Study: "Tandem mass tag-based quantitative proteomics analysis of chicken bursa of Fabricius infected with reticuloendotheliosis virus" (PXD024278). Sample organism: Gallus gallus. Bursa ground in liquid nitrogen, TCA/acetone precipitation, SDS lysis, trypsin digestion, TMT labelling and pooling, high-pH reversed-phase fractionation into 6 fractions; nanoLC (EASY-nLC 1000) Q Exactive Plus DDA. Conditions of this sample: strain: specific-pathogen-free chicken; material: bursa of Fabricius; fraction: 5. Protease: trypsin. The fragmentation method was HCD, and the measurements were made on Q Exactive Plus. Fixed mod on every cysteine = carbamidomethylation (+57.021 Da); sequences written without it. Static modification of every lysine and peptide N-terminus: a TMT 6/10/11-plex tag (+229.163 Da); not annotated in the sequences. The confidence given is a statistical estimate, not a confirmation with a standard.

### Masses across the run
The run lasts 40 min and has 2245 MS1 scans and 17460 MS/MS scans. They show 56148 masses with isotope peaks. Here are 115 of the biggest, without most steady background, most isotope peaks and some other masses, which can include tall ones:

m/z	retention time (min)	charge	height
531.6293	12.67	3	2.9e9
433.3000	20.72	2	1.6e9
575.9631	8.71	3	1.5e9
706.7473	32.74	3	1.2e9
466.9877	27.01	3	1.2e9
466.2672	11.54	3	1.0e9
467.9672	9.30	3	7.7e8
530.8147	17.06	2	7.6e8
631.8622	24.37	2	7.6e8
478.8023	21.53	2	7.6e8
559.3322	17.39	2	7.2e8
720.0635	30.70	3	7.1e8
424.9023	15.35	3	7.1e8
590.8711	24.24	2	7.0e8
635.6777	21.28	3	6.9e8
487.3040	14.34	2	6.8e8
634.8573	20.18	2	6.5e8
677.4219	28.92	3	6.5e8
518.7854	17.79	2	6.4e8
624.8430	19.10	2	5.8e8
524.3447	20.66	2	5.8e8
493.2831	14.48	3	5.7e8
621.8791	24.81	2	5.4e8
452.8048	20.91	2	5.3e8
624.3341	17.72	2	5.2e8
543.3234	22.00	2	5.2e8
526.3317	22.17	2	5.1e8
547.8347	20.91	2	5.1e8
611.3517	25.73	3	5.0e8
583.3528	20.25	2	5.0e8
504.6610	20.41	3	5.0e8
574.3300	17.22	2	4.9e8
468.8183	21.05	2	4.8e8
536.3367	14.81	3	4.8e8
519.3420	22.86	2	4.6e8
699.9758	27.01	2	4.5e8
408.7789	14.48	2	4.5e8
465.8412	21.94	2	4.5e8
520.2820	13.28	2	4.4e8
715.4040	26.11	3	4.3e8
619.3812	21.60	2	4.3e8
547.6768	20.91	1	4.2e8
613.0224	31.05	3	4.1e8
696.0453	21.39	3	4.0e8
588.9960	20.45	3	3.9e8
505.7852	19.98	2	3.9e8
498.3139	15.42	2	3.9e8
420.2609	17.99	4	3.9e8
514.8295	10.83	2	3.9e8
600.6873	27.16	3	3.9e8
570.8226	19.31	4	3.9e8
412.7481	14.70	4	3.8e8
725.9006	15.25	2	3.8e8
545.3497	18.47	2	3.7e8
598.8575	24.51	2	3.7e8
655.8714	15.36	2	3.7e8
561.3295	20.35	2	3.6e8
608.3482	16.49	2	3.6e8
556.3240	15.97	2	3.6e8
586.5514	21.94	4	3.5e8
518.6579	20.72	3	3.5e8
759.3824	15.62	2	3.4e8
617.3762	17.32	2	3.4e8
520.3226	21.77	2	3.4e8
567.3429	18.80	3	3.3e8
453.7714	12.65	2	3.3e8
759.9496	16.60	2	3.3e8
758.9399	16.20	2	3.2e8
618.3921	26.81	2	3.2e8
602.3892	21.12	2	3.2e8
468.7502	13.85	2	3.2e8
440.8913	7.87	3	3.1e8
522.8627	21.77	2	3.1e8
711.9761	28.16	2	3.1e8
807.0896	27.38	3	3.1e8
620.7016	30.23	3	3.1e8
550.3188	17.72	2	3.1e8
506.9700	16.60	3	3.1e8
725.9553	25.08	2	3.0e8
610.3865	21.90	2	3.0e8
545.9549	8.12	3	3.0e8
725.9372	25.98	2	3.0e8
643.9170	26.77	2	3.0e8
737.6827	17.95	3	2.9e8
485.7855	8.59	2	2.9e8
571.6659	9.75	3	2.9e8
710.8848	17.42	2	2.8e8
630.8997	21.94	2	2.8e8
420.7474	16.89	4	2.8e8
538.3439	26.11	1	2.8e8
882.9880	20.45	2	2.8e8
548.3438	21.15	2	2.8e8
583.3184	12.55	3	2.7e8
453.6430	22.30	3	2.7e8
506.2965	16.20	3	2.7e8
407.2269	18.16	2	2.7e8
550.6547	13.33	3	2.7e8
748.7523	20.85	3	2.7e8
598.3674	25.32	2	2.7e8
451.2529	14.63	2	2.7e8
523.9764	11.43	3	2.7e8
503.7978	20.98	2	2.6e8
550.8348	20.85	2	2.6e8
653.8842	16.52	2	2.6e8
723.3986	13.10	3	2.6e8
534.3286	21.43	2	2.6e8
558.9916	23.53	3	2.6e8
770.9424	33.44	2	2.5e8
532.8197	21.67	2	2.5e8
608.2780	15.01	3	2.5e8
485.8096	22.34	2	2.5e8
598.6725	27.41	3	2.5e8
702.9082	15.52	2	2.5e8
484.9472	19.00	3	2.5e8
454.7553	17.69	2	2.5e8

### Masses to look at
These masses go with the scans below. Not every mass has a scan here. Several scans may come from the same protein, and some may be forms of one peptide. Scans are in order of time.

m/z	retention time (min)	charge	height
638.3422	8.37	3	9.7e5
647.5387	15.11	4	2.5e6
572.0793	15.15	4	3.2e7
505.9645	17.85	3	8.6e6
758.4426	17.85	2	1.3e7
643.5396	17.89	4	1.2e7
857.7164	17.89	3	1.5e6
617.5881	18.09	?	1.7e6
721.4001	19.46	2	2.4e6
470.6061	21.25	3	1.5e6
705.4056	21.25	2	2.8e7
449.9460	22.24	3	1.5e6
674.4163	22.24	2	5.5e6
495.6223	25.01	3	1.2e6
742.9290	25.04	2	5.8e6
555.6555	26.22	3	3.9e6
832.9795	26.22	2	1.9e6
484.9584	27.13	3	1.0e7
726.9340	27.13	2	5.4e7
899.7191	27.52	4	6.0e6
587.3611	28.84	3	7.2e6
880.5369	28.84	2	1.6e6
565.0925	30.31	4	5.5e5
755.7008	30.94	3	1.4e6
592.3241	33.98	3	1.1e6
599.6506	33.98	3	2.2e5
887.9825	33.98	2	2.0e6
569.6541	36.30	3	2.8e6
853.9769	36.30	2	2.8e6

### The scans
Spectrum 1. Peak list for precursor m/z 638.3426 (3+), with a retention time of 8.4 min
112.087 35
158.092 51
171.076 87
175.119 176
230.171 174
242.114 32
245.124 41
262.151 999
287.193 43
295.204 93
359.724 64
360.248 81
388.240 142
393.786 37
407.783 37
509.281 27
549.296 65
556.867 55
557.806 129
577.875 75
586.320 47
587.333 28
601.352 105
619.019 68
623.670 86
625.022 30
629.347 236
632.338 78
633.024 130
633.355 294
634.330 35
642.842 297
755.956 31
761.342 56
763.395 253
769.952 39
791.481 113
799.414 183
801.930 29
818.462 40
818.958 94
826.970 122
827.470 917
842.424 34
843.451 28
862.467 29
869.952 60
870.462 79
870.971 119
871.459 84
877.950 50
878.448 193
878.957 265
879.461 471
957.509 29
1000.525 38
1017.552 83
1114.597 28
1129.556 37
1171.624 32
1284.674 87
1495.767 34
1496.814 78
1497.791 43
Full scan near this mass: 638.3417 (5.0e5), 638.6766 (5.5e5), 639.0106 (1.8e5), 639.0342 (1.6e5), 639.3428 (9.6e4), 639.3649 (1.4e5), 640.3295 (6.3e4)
Shortlist: none found

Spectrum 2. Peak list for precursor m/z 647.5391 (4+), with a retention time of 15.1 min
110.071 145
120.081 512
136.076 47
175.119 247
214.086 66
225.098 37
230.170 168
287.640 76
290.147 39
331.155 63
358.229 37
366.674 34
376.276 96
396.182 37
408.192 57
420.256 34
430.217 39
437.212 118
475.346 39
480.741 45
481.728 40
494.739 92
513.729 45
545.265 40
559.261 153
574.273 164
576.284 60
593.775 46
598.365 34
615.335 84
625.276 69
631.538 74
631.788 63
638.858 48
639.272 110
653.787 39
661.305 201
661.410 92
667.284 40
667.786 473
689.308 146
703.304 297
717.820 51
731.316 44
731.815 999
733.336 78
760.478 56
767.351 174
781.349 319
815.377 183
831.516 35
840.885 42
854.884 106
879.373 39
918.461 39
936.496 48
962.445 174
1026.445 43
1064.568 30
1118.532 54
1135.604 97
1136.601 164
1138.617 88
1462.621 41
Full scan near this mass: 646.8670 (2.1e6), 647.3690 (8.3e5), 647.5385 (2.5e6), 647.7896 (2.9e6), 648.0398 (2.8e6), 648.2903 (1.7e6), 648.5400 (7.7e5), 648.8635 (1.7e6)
Shortlist: {"RECPSEECGAGVFM[Oxidation]ASHFDR": 0.99}
Matched peaks: 175.119 -> y_1; 290.147 -> y_2; 437.212 -> y_3; 574.273 -> y_4; 287.640 -> y_4^2+; 661.305 -> y_5; 331.155 -> y_5^2+; 366.674 -> y_6^2+; 879.373 -> y_7; 1026.445 -> y_8; 513.729 -> y_8^2+; 430.217 -> b_5^2+; 494.739 -> b_6^2+; 559.261 -> b_7^2+; 639.272 -> b_8^2+; 667.786 -> b_9^2+; 703.304 -> b_10^2+; 1462.621 -> b_11; 731.815 -> b_11^2+; 781.349 -> b_12^2+; 854.884 -> b_13^2+; 815.377 -> y_7-64; 962.445 -> y_8-64; 481.728 -> y_8-64^2+; 1118.532 -> y_10-64; 631.538 -> precursor-64^4+; 225.098 -> int. SH; 110.071 -> imm. H; 120.081 -> imm. F; 230.170 -> tag ion; 631.788 -> precursor-64^4+ iso1

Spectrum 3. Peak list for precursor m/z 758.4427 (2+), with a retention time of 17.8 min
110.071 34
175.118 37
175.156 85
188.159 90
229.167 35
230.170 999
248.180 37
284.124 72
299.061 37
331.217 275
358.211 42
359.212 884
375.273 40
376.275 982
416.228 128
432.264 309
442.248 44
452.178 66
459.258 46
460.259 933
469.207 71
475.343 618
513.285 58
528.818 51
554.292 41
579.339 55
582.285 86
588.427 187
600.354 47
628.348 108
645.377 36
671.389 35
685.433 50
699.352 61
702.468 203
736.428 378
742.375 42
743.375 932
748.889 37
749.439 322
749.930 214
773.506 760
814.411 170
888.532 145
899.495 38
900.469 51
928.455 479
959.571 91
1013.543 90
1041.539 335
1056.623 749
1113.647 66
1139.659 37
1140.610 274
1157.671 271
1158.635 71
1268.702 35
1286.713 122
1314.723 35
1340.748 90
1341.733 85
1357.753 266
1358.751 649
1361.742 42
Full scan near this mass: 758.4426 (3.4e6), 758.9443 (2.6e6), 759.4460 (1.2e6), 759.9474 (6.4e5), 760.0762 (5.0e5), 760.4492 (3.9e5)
Shortlist: {"ETPADANIVK": 0.99}
Matched peaks: 376.275 -> y_1; 475.343 -> y_2; 588.427 -> y_3; 702.468 -> y_4; 773.506 -> y_5; 888.532 -> y_6; 959.571 -> y_7; 1056.623 -> y_8; 528.818 -> y_8^2+; 1157.671 -> y_9; 579.339 -> y_9^2+; 359.212 -> b_1; 460.259 -> b_2; 628.348 -> b_4; 743.375 -> b_5; 814.411 -> b_6; 928.455 -> b_7; 1041.539 -> b_8; 1140.610 -> b_9; 1139.659 -> y_9-18; 442.248 -> b_2-18; 331.217 -> a_1; 432.264 -> a_2; 600.354 -> a_4; 1013.543 -> a_8; 749.439 -> precursor-18^2+; 749.930 -> precursor-17^2+; 284.124 -> int. PAD; 582.285 -> int. PADANI; 230.170 -> tag ion

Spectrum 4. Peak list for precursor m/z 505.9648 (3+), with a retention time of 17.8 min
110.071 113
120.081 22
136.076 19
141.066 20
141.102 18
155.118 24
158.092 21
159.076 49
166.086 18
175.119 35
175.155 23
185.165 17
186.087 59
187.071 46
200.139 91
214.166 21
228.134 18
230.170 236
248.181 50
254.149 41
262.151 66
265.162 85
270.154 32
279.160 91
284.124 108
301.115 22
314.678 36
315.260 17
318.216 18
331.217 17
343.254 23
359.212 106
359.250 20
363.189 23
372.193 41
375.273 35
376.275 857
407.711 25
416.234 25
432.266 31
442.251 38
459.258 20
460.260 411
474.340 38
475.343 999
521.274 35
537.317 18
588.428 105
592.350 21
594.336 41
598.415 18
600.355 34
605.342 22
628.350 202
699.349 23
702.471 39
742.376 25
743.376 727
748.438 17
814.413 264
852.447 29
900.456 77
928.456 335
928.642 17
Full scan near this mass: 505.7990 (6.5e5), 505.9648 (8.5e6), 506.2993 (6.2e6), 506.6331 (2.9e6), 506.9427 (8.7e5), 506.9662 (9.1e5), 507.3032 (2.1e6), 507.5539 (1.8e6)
The same neutral mass as scan 3, in a different charge state and at about the same time. Recurring here: that scan's b_4, b_5, b_6, b_7, y_1, y_2, y_3 and y_4.
Shortlist: {"ETPADANIVK": 0.99}
Matched peaks: 376.275 -> y_1; 475.343 -> y_2; 588.428 -> y_3; 702.471 -> y_4; 359.212 -> b_1; 460.260 -> b_2; 628.350 -> b_4; 743.376 -> b_5; 814.413 -> b_6; 928.456 -> b_7; 359.250 -> y_1-17; 442.251 -> b_2-18; 331.217 -> a_1; 432.266 -> a_2; 600.355 -> a_4; 900.456 -> a_7; 158.092 -> int. AN-28; 159.076 -> int. AD-28; 186.087 -> int. AN; 187.071 -> int. AD; 200.139 -> int. NI-28; 228.134 -> int. NI; 284.124 -> int. PAD; 301.115 -> int. DAN; 230.170 -> tag ion

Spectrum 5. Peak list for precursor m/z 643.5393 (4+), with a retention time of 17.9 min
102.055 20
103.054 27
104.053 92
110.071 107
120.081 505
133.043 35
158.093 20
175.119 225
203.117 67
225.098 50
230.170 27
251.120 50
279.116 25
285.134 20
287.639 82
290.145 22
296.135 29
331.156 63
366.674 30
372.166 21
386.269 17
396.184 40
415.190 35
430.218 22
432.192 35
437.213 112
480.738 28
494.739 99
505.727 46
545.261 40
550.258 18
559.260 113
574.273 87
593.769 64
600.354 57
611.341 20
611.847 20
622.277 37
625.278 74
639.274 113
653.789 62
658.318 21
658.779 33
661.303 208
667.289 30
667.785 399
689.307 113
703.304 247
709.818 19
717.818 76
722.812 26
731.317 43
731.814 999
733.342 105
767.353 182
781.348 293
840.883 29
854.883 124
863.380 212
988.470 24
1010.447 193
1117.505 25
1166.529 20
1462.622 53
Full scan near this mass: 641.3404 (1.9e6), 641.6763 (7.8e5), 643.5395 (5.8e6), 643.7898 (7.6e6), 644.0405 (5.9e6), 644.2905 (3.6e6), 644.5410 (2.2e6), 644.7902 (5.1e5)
Relative to scan 2, this peptide measures about 16.00 Da lighter. Shared peaks include that scan's y_1, y_2, y_3, y_4, y_4^2+, y_5, y_5^2+ and y_6^2+. Shifted by that mass, divided by the ion's charge: that scan's y_7 to 863.380, y_8 to 1010.447, y_8^2+ to 505.727.
Shortlist: {"RECPSEECGAGVFMASHFDR": 0.99}
Matched peaks: 175.119 -> y_1; 290.145 -> y_2; 437.213 -> y_3; 574.273 -> y_4; 287.639 -> y_4^2+; 661.303 -> y_5; 331.156 -> y_5^2+; 366.674 -> y_6^2+; 863.380 -> y_7; 432.192 -> y_7^2+; 1010.447 -> y_8; 505.727 -> y_8^2+; 1166.529 -> y_10; 386.269 -> b_1; 430.218 -> b_5^2+; 988.470 -> b_6; 494.739 -> b_6^2+; 1117.505 -> b_7; 559.260 -> b_7^2+; 639.274 -> b_8^2+; 667.785 -> b_9^2+; 703.304 -> b_10^2+; 1462.622 -> b_11; 731.814 -> b_11^2+; 781.348 -> b_12^2+; 854.883 -> b_13^2+; 158.093 -> y_1-17; 658.318 -> b_3-17; 550.258 -> b_7-18^2+; 658.779 -> b_9-18^2+; 722.812 -> b_11-18^2+; 225.098 -> int. SH; 251.120 -> int. FM-28; 279.116 -> int. FM; 285.134 -> int. HF; 296.135 -> int. ASH; 372.166 -> int. SHF; 102.055 -> imm. E; 104.053 -> imm. M; 110.071 -> imm. H; 120.081 -> imm. F; 133.043 -> imm. C(cam); 230.170 -> tag ion

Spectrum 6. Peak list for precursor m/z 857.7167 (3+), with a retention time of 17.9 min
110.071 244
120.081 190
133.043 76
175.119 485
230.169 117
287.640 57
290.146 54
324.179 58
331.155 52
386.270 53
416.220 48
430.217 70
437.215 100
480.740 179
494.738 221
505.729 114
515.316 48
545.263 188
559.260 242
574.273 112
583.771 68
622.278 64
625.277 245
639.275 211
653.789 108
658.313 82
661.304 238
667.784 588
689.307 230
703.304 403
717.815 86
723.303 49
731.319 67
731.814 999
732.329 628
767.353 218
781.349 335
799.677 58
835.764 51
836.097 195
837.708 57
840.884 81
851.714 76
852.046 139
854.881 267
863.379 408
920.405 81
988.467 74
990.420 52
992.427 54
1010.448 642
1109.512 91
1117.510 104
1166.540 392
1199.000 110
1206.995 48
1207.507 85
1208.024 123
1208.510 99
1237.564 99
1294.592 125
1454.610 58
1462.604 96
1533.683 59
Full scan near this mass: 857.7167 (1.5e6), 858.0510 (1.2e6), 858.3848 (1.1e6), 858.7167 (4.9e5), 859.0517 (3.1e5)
The same neutral mass as scan 5, at another charge and at about the same time. Recurring here: scan 5's y_4, y_4^2+, y_5, y_5^2+, y_7, y_8, y_8^2+ and y_10.
Shortlist: {"RECPSEECGAGVFMASHFDR": 0.99}
Matched peaks: 175.119 -> y_1; 290.146 -> y_2; 437.215 -> y_3; 574.273 -> y_4; 287.640 -> y_4^2+; 661.304 -> y_5; 331.155 -> y_5^2+; 863.379 -> y_7; 1010.448 -> y_8; 505.729 -> y_8^2+; 1109.512 -> y_9; 1166.540 -> y_10; 583.771 -> y_10^2+; 1237.564 -> y_11; 1294.592 -> y_12; 1454.610 -> y_13; 386.270 -> b_1; 515.316 -> b_2; 430.217 -> b_5^2+; 988.467 -> b_6; 494.738 -> b_6^2+; 1117.510 -> b_7; 559.260 -> b_7^2+; 639.275 -> b_8^2+; 667.784 -> b_9^2+; 703.304 -> b_10^2+; 1462.604 -> b_11; 731.814 -> b_11^2+; 781.349 -> b_12^2+; 854.881 -> b_13^2+; 920.405 -> b_14^2+; 1199.000 -> b_19^2+; 992.427 -> y_8-18; 658.313 -> b_3-17; 723.303 -> b_11-17^2+; 990.420 -> b_16-18^2+; 851.714 -> precursor-18^3+; 852.046 -> precursor-17^3+; 110.071 -> imm. H; 120.081 -> imm. F; 133.043 -> imm. C(cam); 230.169 -> tag ion

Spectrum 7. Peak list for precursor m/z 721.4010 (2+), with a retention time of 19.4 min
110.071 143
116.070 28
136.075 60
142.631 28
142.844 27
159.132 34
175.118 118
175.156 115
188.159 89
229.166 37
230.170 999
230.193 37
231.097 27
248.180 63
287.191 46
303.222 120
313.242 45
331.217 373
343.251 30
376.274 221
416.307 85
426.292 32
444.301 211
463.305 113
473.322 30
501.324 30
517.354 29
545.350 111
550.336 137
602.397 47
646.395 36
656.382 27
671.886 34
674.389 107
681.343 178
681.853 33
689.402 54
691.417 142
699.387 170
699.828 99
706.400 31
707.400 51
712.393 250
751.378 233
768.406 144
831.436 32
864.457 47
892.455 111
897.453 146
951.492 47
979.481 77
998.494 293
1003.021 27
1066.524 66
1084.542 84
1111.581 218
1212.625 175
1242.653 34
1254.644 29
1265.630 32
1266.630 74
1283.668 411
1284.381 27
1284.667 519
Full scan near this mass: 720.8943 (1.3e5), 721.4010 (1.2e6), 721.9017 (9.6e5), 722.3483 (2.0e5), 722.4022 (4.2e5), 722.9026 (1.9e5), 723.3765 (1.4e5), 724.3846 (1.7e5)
Shortlist: {"TLTEW[Dioxidation]SSK": 0.90}
Matched peaks: 376.274 -> y_1; 463.305 -> y_2; 550.336 -> y_3; 768.406 -> y_4; 897.453 -> y_5; 998.494 -> y_6; 1111.581 -> y_7; 331.217 -> b_1; 444.301 -> b_2; 545.350 -> b_3; 674.389 -> b_4; 892.455 -> b_5; 979.481 -> b_6; 1066.524 -> b_7; 751.378 -> y_4-17; 426.292 -> b_2-18; 656.382 -> b_4-18; 303.222 -> a_1; 416.307 -> a_2; 517.354 -> a_3; 646.395 -> a_4; 951.492 -> a_6; 712.393 -> precursor-18^2+; 231.097 -> int. TE; 230.170 -> tag ion

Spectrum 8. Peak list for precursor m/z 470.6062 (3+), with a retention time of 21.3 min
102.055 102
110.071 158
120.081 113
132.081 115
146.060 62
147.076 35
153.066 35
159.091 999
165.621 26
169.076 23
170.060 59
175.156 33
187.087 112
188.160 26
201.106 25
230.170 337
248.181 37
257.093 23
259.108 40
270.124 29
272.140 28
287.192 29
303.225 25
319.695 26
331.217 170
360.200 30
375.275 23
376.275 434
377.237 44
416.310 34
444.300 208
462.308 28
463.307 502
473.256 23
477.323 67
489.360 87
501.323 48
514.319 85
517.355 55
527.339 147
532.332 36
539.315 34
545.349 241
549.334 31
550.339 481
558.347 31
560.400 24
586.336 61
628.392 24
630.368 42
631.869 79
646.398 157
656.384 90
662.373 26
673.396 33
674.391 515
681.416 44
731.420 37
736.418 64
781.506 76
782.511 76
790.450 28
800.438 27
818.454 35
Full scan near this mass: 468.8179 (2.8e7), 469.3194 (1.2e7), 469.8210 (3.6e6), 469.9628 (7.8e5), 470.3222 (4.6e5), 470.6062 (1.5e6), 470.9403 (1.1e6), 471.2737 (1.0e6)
Against scan 7, the neutral mass is about 31.99 Da lighter. Recurring here: that scan's b_1, b_2, b_3, b_4, y_1, y_2 and y_3. Shifted by that mass: that scan's y_4 to 736.418.
Shortlist: {"TLTEWSSK": 0.99}
Matched peaks: 376.275 -> y_1; 463.307 -> y_2; 550.339 -> y_3; 736.418 -> y_4; 331.217 -> b_1; 444.300 -> b_2; 545.349 -> b_3; 674.391 -> b_4; 532.332 -> y_3-18; 360.200 -> y_4-17^2+; 527.339 -> b_3-18; 656.384 -> b_4-18; 303.225 -> a_1; 416.310 -> a_2; 517.355 -> a_3; 646.398 -> a_4; 102.055 -> imm. E; 159.091 -> imm. W; 230.170 -> tag ion

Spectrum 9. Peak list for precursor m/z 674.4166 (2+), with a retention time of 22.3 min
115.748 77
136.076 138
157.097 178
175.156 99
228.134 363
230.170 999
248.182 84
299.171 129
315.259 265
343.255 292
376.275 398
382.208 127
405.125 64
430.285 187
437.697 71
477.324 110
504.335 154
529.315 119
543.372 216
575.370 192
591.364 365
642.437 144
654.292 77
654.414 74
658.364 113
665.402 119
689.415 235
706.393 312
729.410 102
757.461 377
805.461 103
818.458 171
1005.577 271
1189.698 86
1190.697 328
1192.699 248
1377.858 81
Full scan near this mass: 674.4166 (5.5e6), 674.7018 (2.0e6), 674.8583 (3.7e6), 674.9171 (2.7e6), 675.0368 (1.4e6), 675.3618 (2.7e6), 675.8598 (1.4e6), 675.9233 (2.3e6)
Shortlist: {"ISLVDNTK": 0.99}
Matched peaks: 376.275 -> y_1; 477.324 -> y_2; 591.364 -> y_3; 706.393 -> y_4; 805.461 -> y_5; 1005.577 -> y_7; 343.255 -> b_1; 430.285 -> b_2; 543.372 -> b_3; 642.437 -> b_4; 757.461 -> b_5; 315.259 -> a_1; 665.402 -> precursor-18^2+; 230.170 -> tag ion

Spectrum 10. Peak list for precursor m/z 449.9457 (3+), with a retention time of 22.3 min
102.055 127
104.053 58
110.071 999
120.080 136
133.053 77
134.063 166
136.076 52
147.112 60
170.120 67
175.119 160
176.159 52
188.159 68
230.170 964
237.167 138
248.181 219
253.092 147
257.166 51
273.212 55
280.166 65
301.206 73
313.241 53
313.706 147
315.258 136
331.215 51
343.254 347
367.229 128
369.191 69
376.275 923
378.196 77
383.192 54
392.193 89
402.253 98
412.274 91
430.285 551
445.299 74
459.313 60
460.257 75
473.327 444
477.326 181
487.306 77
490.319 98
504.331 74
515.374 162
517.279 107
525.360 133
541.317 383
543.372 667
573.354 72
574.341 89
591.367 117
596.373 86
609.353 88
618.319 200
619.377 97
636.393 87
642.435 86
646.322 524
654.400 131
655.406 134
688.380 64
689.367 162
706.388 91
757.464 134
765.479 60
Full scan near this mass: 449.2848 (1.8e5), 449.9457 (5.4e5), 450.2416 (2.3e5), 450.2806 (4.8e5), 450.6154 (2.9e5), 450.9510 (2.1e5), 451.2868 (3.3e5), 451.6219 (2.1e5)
Same neutral mass as scan 9, in a different charge state and at about the same time. Shared peaks include scan 9's b_2, b_3, b_4, b_5, y_1, y_2, y_3 and y_4.
Shortlist: {"ISLVDNTK": 0.99}
Matched peaks: 376.275 -> y_1; 477.326 -> y_2; 591.367 -> y_3; 706.388 -> y_4; 343.254 -> b_1; 430.285 -> b_2; 543.372 -> b_3; 642.435 -> b_4; 757.464 -> b_5; 459.313 -> y_2-18; 573.354 -> y_3-18; 574.341 -> y_3-17; 688.380 -> y_4-18; 689.367 -> y_4-17; 412.274 -> b_2-18; 525.360 -> b_3-18; 315.258 -> a_1; 515.374 -> a_3; 230.170 -> tag ion

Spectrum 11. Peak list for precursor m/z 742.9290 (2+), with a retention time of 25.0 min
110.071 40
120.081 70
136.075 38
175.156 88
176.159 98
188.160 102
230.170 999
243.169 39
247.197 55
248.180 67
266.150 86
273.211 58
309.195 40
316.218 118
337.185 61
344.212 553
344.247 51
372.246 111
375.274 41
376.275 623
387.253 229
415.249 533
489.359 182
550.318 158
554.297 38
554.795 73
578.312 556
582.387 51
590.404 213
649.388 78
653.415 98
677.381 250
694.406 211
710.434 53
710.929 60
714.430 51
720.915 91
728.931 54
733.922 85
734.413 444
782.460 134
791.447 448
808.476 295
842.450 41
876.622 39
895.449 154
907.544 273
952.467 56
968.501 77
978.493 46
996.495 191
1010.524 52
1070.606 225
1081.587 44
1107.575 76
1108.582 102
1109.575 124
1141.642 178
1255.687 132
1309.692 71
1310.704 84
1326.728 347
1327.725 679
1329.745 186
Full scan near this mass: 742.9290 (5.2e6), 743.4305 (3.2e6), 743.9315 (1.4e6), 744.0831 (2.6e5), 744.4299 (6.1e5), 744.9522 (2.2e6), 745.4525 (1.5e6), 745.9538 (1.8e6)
Shortlist: {"NAYVW[Dioxidation]TLK": 0.90}
Matched peaks: 376.275 -> y_1; 489.359 -> y_2; 590.404 -> y_3; 808.476 -> y_4; 907.544 -> y_5; 1070.606 -> y_6; 1141.642 -> y_7; 344.212 -> b_1; 415.249 -> b_2; 578.312 -> b_3; 677.381 -> b_4; 895.449 -> b_5; 996.495 -> b_6; 1109.575 -> b_7; 791.447 -> y_4-17; 978.493 -> b_6-18; 316.218 -> a_1; 387.253 -> a_2; 550.318 -> a_3; 649.388 -> a_4; 968.501 -> a_6; 1081.587 -> a_7; 733.922 -> precursor-18^2+; 734.413 -> precursor-17^2+; 136.075 -> imm. Y; 230.170 -> tag ion

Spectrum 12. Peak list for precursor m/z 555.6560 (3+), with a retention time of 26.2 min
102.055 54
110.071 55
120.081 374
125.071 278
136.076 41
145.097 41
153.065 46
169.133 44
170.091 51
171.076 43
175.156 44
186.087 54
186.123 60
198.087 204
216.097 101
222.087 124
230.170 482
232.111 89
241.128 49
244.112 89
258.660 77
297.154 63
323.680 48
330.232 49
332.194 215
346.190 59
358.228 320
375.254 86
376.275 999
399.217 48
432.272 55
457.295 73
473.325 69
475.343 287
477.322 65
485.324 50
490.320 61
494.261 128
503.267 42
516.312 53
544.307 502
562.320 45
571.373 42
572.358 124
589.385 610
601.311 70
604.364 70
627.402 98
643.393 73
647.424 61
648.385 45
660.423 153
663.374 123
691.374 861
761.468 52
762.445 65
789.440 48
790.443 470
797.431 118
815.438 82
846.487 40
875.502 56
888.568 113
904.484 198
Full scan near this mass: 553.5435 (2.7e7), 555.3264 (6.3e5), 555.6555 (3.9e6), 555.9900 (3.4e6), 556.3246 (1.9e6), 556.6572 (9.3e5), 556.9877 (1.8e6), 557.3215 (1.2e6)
Shortlist: {"QWFVNTANVK": 0.99}
Matched peaks: 376.275 -> y_1; 475.343 -> y_2; 589.385 -> y_3; 660.423 -> y_4; 761.468 -> y_5; 358.228 -> b_1; 544.307 -> b_2; 691.374 -> b_3; 790.443 -> b_4; 904.484 -> b_5; 571.373 -> y_3-18; 572.358 -> y_3-17; 643.393 -> y_4-17; 330.232 -> a_1; 516.312 -> a_2; 663.374 -> a_3; 762.445 -> a_4; 186.087 -> int. AN; 198.087 -> int. NT-18; 216.097 -> int. NT; 120.081 -> imm. F; 230.170 -> tag ion

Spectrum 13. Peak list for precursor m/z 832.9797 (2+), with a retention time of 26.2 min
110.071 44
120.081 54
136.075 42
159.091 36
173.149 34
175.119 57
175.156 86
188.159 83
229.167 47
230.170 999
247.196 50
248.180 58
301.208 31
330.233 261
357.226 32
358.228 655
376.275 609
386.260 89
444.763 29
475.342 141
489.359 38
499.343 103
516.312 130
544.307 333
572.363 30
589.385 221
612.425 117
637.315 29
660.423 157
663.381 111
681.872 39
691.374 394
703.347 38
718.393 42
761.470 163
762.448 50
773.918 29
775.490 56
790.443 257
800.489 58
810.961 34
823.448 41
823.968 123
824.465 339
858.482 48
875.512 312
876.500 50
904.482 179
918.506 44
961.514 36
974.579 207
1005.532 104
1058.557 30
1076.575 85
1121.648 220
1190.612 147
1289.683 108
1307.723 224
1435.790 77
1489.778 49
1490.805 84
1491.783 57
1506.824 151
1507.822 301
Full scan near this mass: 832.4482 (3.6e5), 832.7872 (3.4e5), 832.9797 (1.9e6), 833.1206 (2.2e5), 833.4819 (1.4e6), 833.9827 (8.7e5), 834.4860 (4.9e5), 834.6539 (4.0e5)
Same neutral mass as scan 12, at another charge and at about the same time. Recurring here: scan 12's b_3, b_4, b_5, y_1, y_2, y_3, y_4 and y_5.
Shortlist: {"QWFVNTANVK": 0.99}
Matched peaks: 376.275 -> y_1; 475.342 -> y_2; 589.385 -> y_3; 660.423 -> y_4; 761.470 -> y_5; 875.512 -> y_6; 974.579 -> y_7; 1121.648 -> y_8; 1307.723 -> y_9; 358.228 -> b_1; 544.307 -> b_2; 691.374 -> b_3; 790.443 -> b_4; 904.482 -> b_5; 1005.532 -> b_6; 1076.575 -> b_7; 1190.612 -> b_8; 1289.683 -> b_9; 572.363 -> y_3-17; 858.482 -> y_6-17; 1058.557 -> b_7-18; 330.233 -> a_1; 516.312 -> a_2; 663.381 -> a_3; 762.448 -> a_4; 823.968 -> precursor-18^2+; 824.465 -> precursor-17^2+; 120.081 -> imm. F; 159.091 -> imm. W; 230.170 -> tag ion

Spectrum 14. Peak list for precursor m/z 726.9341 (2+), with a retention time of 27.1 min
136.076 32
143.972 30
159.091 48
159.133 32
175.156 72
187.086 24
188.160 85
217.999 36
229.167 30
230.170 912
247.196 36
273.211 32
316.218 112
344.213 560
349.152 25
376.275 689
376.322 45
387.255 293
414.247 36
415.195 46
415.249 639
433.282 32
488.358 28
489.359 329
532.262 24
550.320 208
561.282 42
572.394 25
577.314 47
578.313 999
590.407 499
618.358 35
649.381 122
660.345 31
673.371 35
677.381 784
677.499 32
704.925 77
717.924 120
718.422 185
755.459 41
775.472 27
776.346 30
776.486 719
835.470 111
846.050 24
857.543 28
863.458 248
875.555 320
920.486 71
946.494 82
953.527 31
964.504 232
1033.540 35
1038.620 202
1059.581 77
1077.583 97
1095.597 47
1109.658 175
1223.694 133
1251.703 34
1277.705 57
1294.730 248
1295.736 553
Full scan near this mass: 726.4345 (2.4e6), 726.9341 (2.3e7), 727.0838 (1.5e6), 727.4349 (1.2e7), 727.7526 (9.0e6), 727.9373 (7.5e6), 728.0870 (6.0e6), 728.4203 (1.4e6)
Against scan 11, this peptide measures about 31.99 Da lighter. Recurring here: that scan's b_1, b_2, b_3, b_4, y_1, y_2 and y_3. Moved by the same mass: scan 11's b_5 to 863.458, b_6 to 964.504, b_7 to 1077.583, y_4 to 776.486, y_5 to 875.555.
Shortlist: {"NAYVWTLK": 0.99}
Matched peaks: 376.275 -> y_1; 489.359 -> y_2; 590.407 -> y_3; 776.486 -> y_4; 875.555 -> y_5; 1038.620 -> y_6; 1109.658 -> y_7; 344.213 -> b_1; 415.249 -> b_2; 578.313 -> b_3; 677.381 -> b_4; 863.458 -> b_5; 964.504 -> b_6; 1077.583 -> b_7; 572.394 -> y_3-18; 857.543 -> y_5-18; 561.282 -> b_3-17; 946.494 -> b_6-18; 1059.581 -> b_7-18; 316.218 -> a_1; 387.255 -> a_2; 550.320 -> a_3; 835.470 -> a_5; 717.924 -> precursor-18^2+; 718.422 -> precursor-17^2+; 136.076 -> imm. Y; 159.091 -> imm. W; 230.170 -> tag ion

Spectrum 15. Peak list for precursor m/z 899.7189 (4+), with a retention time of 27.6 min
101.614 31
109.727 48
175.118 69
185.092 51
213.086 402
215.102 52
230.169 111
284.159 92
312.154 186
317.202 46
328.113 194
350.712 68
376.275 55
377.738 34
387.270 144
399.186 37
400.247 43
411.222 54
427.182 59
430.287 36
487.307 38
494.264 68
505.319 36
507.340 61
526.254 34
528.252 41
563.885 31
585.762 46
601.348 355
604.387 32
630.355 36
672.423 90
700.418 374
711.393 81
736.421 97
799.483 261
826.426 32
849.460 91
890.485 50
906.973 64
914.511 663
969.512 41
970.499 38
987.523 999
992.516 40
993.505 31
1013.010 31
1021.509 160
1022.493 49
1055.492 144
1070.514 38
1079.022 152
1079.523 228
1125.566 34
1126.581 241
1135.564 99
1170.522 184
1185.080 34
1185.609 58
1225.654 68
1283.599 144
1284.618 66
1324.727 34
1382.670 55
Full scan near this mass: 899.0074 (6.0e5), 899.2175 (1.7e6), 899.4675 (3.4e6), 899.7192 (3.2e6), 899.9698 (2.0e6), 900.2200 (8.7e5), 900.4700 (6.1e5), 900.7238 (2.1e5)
Shortlist: {"SIGNVVDPDVVIN[Deamidated]GGDDHTKDPPYGADVLR at M+2": 0.90}
Matched peaks: 175.118 -> y_1; 387.270 -> y_3; 630.355 -> y_6; 987.523 -> y_9; 494.264 -> y_9^2+; 849.460 -> y_13^2+; 906.973 -> y_14^2+; 1021.509 -> y_17^2+; 1079.022 -> y_18^2+; 1135.564 -> y_19^2+; 317.202 -> b_1; 430.287 -> b_2; 487.307 -> b_3; 601.348 -> b_4; 700.418 -> b_5; 799.483 -> b_6; 914.511 -> b_7; 1126.581 -> b_9; 1225.654 -> b_10; 1324.727 -> b_11; 969.512 -> y_9-18; 970.499 -> y_9-17; 1070.514 -> y_18-17^2+; 672.423 -> a_5; 185.092 -> int. DP-28; 213.086 -> int. DP; 215.102 -> int. VD; 312.154 -> int. VDP; 328.113 -> int. DPD; 411.222 -> int. VVDP; 427.182 -> int. VDPD; 711.393 -> int. DHTK; 230.169 -> tag ion; 1079.523 -> y_18^2+ iso1

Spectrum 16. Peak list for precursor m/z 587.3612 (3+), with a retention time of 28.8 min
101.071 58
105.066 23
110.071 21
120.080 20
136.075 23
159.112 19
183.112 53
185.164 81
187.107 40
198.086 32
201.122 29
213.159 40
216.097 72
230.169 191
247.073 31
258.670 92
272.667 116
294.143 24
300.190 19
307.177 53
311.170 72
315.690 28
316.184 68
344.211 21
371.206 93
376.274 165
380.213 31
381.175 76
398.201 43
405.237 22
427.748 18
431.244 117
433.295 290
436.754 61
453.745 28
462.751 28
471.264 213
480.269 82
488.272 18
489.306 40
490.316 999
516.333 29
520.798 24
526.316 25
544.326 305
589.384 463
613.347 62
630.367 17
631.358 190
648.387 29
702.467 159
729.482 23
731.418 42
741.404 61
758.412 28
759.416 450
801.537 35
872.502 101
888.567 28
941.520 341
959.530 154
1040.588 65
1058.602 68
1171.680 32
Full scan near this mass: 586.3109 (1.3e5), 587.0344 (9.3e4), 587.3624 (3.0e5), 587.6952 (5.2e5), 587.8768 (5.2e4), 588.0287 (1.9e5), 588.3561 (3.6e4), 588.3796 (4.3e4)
Shortlist: {"NSISQISVLVGGK": 0.99}
Matched peaks: 376.274 -> y_1; 433.295 -> y_2; 490.316 -> y_3; 589.384 -> y_4; 702.467 -> y_5; 801.537 -> y_6; 888.567 -> y_7; 344.211 -> b_1; 431.244 -> b_2; 544.326 -> b_3; 631.358 -> b_4; 759.416 -> b_5; 872.502 -> b_6; 959.530 -> b_7; 1058.602 -> b_8; 1171.680 -> b_9; 526.316 -> b_3-18; 613.347 -> b_4-18; 741.404 -> b_5-18; 941.520 -> b_7-18; 1040.588 -> b_8-18; 516.333 -> a_3; 731.418 -> a_5; 159.112 -> int. SV-28; 183.112 -> int. SI-18; 185.164 -> int. VL-28; 187.107 -> int. SV; 198.086 -> int. SQ-18; 201.122 -> int. SI; 213.159 -> int. VL; 216.097 -> int. SQ; 300.190 -> int. ISV; 101.071 -> imm. Q; 230.169 -> tag ion

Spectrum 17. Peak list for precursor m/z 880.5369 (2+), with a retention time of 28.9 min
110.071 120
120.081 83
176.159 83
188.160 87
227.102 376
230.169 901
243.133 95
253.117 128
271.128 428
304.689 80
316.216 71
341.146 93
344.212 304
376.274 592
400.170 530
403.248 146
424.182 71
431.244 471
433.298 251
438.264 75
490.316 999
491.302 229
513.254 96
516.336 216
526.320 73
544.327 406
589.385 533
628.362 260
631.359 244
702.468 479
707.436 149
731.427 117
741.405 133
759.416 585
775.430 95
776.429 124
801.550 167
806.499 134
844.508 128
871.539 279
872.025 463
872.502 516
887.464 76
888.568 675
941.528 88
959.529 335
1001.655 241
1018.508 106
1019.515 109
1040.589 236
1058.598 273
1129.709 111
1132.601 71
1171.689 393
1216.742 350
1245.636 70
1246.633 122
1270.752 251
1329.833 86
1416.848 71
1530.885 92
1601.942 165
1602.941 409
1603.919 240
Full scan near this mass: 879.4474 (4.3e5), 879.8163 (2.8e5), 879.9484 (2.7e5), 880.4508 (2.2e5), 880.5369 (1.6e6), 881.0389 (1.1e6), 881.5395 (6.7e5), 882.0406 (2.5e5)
Same neutral mass as scan 16, in a different charge state and at about the same time. Shared peaks include scan 16's b_8, b_9, y_1, y_2, y_3, y_4, y_5 and y_7.
Shortlist: {"NSISQISVLVGGK": 0.99}
Matched peaks: 376.274 -> y_1; 433.298 -> y_2; 490.316 -> y_3; 589.385 -> y_4; 702.468 -> y_5; 888.568 -> y_7; 1001.655 -> y_8; 1129.709 -> y_9; 1216.742 -> y_10; 1329.833 -> y_11; 1416.848 -> y_12; 344.212 -> b_1; 431.244 -> b_2; 544.327 -> b_3; 631.359 -> b_4; 759.416 -> b_5; 872.502 -> b_6; 959.529 -> b_7; 1058.598 -> b_8; 1171.689 -> b_9; 1270.752 -> b_10; 526.320 -> b_3-18; 741.405 -> b_5-18; 941.528 -> b_7-18; 1040.589 -> b_8-18; 316.216 -> a_1; 403.248 -> a_2; 516.336 -> a_3; 731.427 -> a_5; 844.508 -> a_6; 871.539 -> precursor-18^2+; 872.025 -> precursor-17^2+; 230.169 -> tag ion

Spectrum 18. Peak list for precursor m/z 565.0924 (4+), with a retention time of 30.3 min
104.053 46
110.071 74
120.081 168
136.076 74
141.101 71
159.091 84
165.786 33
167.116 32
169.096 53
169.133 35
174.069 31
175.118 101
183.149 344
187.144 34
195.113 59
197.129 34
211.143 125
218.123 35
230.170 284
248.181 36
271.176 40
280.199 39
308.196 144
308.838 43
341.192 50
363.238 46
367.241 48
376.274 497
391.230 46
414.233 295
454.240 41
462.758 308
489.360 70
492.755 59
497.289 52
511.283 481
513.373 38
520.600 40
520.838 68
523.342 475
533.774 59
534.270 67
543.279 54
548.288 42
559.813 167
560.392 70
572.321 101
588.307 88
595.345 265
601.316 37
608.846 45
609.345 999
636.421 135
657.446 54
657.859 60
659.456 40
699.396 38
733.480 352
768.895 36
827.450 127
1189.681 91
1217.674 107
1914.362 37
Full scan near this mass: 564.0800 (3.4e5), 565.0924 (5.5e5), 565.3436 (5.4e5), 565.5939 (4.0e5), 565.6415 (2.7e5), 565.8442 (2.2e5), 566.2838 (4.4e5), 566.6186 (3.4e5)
Shortlist: {"RPSEQPPPVPPLPLFK": 0.99}
Matched peaks: 376.274 -> y_1; 523.342 -> y_2; 636.421 -> y_3; 733.480 -> y_4; 367.241 -> y_4^2+; 520.838 -> y_7^2+; 699.396 -> b_4; 827.450 -> b_5; 414.233 -> b_5^2+; 462.758 -> b_6^2+; 511.283 -> b_7^2+; 559.813 -> b_8^2+; 1217.674 -> b_9; 609.345 -> b_9^2+; 341.192 -> b_4-18^2+; 454.240 -> b_6-17^2+; 1189.681 -> a_9; 167.116 -> int. PP-28; 169.133 -> int. PV-28; 183.149 -> int. PL-28; 195.113 -> int. PP; 197.129 -> int. PV; 211.143 -> int. PL; 308.196 -> int. PPL; 391.230 -> int. PPPV; 120.081 -> imm. F; 230.170 -> tag ion

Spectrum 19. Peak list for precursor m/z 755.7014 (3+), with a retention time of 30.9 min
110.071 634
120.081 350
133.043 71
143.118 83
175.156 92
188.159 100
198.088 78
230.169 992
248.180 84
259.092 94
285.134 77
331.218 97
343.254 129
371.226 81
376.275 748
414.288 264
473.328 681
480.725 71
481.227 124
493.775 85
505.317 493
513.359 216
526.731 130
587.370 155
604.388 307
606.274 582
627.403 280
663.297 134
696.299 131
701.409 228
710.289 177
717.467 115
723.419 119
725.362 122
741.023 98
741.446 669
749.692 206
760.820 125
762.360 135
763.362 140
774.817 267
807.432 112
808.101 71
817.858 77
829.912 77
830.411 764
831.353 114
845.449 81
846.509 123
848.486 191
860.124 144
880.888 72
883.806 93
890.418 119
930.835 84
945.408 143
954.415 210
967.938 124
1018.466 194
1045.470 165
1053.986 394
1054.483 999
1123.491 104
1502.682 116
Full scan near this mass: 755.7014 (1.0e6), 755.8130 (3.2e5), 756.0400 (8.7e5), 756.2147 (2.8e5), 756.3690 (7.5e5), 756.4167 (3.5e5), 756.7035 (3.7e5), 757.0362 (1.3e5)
Shortlist: {"TCDGVQCAFEELVEK plus a sodium ion in place of a proton (+21.982 Da), site not determined": 0.90}
Matched peaks: 376.275 -> y_1; 505.317 -> y_2; 604.388 -> y_3; 717.467 -> y_4; 846.509 -> y_5; 830.411 -> y_12^2+; 967.938 -> y_14^2+; 331.218 -> b_1; 606.274 -> b_3; 663.297 -> b_4; 762.360 -> b_5; 890.418 -> b_6; 749.692 -> precursor-18^3+; 120.081 -> imm. F; 133.043 -> imm. C(cam); 230.169 -> tag ion

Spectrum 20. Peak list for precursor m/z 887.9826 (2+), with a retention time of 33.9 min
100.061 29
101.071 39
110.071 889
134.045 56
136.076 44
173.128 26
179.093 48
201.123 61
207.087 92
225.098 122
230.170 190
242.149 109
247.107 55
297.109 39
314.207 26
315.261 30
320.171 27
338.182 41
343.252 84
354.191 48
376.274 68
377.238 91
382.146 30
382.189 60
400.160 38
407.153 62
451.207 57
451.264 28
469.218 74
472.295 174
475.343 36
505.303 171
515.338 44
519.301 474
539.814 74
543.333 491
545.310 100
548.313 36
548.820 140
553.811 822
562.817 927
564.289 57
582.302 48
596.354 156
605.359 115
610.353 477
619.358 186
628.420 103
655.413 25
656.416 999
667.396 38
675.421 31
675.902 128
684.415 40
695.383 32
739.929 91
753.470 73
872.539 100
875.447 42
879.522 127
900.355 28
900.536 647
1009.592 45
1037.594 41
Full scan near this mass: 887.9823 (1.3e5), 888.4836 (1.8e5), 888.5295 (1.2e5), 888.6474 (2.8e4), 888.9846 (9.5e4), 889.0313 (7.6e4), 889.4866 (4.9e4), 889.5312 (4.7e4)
Shortlist: {"LEAIPFHSLLQYD": 0.99}
Matched peaks: 134.045 -> y_1; 297.109 -> y_2; 343.252 -> b_1; 472.295 -> b_2; 543.333 -> b_3; 656.416 -> b_4; 753.470 -> b_5; 900.536 -> b_6; 1037.594 -> b_7; 519.301 -> b_7^2+; 562.817 -> b_8^2+; 619.358 -> b_9^2+; 675.902 -> b_10^2+; 739.929 -> b_11^2+; 407.153 -> y_3-18; 553.811 -> b_8-18^2+; 610.353 -> b_9-18^2+; 315.261 -> a_1; 515.338 -> a_3; 628.420 -> a_4; 872.539 -> a_6; 173.128 -> int. SL-28; 201.123 -> int. SL; 207.087 -> int. HS-18; 225.098 -> int. HS; 242.149 -> int. LQ; 314.207 -> int. SLL; 320.171 -> int. HSL-18; 338.182 -> int. HSL; 382.189 -> int. PFH; 451.264 -> int. HSLL; 469.218 -> int. PFHS; 582.302 -> int. PFHSL; 695.383 -> int. PFHSLL; 101.071 -> imm. Q; 110.071 -> imm. H; 136.076 -> imm. Y; 230.170 -> tag ion

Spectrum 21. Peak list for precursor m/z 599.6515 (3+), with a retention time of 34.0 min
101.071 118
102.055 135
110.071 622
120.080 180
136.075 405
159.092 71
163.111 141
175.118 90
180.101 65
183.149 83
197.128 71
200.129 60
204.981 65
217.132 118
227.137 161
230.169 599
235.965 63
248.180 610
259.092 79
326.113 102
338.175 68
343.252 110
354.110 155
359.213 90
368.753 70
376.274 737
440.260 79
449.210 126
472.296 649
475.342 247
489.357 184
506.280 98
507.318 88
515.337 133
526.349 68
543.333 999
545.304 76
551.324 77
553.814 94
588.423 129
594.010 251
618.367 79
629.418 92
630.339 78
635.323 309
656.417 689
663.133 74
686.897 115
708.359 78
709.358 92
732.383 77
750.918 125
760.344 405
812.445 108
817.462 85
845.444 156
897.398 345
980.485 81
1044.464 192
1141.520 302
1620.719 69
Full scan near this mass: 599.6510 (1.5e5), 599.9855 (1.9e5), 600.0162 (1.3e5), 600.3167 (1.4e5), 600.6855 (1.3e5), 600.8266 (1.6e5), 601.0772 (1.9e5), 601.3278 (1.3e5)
Shortlist: no reliable match

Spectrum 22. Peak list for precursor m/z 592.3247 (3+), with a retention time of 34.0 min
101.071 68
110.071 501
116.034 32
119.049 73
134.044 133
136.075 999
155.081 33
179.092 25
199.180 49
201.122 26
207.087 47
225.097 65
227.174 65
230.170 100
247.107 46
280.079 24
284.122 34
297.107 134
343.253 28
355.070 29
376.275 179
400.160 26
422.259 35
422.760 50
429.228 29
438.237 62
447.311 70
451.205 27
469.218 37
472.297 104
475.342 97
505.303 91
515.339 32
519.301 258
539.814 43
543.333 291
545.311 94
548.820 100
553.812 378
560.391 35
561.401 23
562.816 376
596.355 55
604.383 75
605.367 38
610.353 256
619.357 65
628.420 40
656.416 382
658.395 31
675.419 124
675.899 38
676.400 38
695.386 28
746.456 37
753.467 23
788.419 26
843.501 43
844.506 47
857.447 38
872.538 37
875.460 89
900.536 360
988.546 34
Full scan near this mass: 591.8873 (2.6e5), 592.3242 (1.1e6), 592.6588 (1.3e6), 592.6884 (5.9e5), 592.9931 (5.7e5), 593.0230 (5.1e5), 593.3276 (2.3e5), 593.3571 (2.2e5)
Same neutral mass as scan 20, at another charge and at about the same time. Shared peaks include scan 20's b_5, b_6, b_7^2+, b_8^2+, b_9^2+, b_10^2+, y_1 and y_2.
Shortlist: {"LEAIPFHSLLQYD": 0.99}
Matched peaks: 134.044 -> y_1; 297.107 -> y_2; 343.253 -> b_1; 472.297 -> b_2; 543.333 -> b_3; 656.416 -> b_4; 753.467 -> b_5; 900.536 -> b_6; 519.301 -> b_7^2+; 562.816 -> b_8^2+; 619.357 -> b_9^2+; 675.899 -> b_10^2+; 116.034 -> y_1-18; 553.812 -> b_8-18^2+; 610.353 -> b_9-18^2+; 515.339 -> a_3; 628.420 -> a_4; 872.538 -> a_6; 199.180 -> int. LL-28; 201.122 -> int. SL; 207.087 -> int. HS-18; 225.097 -> int. HS; 227.174 -> int. LL; 469.218 -> int. PFHS; 695.386 -> int. PFHSLL; 101.071 -> imm. Q; 110.071 -> imm. H; 136.075 -> imm. Y; 230.170 -> tag ion; 676.400 -> b_10^2+ iso1

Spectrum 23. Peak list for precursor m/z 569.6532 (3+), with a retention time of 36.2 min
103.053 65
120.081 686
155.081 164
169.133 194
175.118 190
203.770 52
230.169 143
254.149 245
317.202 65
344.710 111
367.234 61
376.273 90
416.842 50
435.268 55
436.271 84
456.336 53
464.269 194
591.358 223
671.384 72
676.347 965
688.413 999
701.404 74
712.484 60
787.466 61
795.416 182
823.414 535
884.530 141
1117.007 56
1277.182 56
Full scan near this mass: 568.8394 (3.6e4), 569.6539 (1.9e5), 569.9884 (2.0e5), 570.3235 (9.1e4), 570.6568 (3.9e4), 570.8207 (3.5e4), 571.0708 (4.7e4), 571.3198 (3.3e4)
Shortlist: {"SFPDFPVPGVLFR": 0.99}
Matched peaks: 175.118 -> y_1; 435.268 -> y_3; 591.358 -> y_5; 688.413 -> y_6; 344.710 -> y_6^2+; 884.530 -> y_8; 317.202 -> b_1; 464.269 -> b_2; 676.347 -> b_4; 823.414 -> b_5; 671.384 -> y_6-17; 436.271 -> a_2; 795.416 -> a_5; 155.081 -> int. PG; 254.149 -> int. VPG; 367.234 -> int. PGVL; 120.081 -> imm. F; 230.169 -> tag ion

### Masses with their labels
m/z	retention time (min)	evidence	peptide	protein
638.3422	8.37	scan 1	unassigned	-
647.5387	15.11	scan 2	RECPSEECGAGVFM[Oxidation]ASHFDR	RPS27A
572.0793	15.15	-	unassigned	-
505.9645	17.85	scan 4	ETPADANIVK	IARS2
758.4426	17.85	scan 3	ETPADANIVK	IARS2
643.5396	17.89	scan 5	RECPSEECGAGVFMASHFDR	RPS27A
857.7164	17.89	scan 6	RECPSEECGAGVFMASHFDR	RPS27A
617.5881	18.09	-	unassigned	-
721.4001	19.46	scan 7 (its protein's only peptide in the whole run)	TLTEW[Dioxidation]SSK	Glutamate--cysteine ligase regulatory subunit (Q5ZL03) (rests on one peptide)
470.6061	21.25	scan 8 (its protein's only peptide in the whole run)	TLTEWSSK	Glutamate--cysteine ligase regulatory subunit (Q5ZL03) (rests on one peptide)
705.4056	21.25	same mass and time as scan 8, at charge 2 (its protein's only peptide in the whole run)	TLTEWSSK	Glutamate--cysteine ligase regulatory subunit (Q5ZL03) (rests on one peptide)
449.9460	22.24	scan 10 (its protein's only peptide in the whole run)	ISLVDNTK	SGCE (rests on one peptide)
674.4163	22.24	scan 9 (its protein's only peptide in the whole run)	ISLVDNTK	SGCE (rests on one peptide)
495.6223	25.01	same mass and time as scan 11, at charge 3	NAYVW[Dioxidation]TLK	ARPC1B
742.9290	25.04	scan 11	NAYVW[Dioxidation]TLK	ARPC1B
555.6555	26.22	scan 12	QWFVNTANVK	IARS2
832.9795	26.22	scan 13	QWFVNTANVK	IARS2
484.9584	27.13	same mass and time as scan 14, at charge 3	NAYVWTLK	ARPC1B
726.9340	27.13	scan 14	NAYVWTLK	ARPC1B
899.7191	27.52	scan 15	SIGNVVDPDVVIN[Deamidated]GGDDHTKDPPYGADVLR at M+2	IARS2
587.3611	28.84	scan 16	NSISQISVLVGGK	ARPC1B
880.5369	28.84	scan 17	NSISQISVLVGGK	ARPC1B
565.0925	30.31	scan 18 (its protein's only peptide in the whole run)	RPSEQPPPVPPLPLFK	SH3BP2 (rests on one peptide)
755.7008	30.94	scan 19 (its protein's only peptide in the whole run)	TCDGVQCAFEELVEK plus a sodium ion in place of a proton (+21.982 Da), site not determined	RAB18 (rests on one peptide)
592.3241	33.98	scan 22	LEAIPFHSLLQYD	APRT
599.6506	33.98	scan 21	unassigned	-
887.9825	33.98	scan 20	LEAIPFHSLLQYD	APRT
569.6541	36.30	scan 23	SFPDFPVPGVLFR	APRT
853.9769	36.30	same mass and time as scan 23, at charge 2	SFPDFPVPGVLFR	APRT

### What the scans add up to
- Scans 3, 4, 12, 13 and 15: 3 peptides of Isoleucine--tRNA ligase, mitochondrial (IARS2, Q5ZKA2). These scans cover residues 465-474, 653-682 and 933-942 of its 1000 residues.
- Scans 11, 14, 16 and 17: 2 peptides of Actin related protein 2/3 complex subunit 1B (ARPC1B, A0A8V0ZJA4). These scans cover residues 169-176 and 418-430 of its 463 residues.
- Scans 20, 22 and 23: 2 peptides of Adenine phosphoribosyltransferase (APRT, A0A8V0XWG1). These scans cover residues 15-27 and 178-190 of its 190 residues.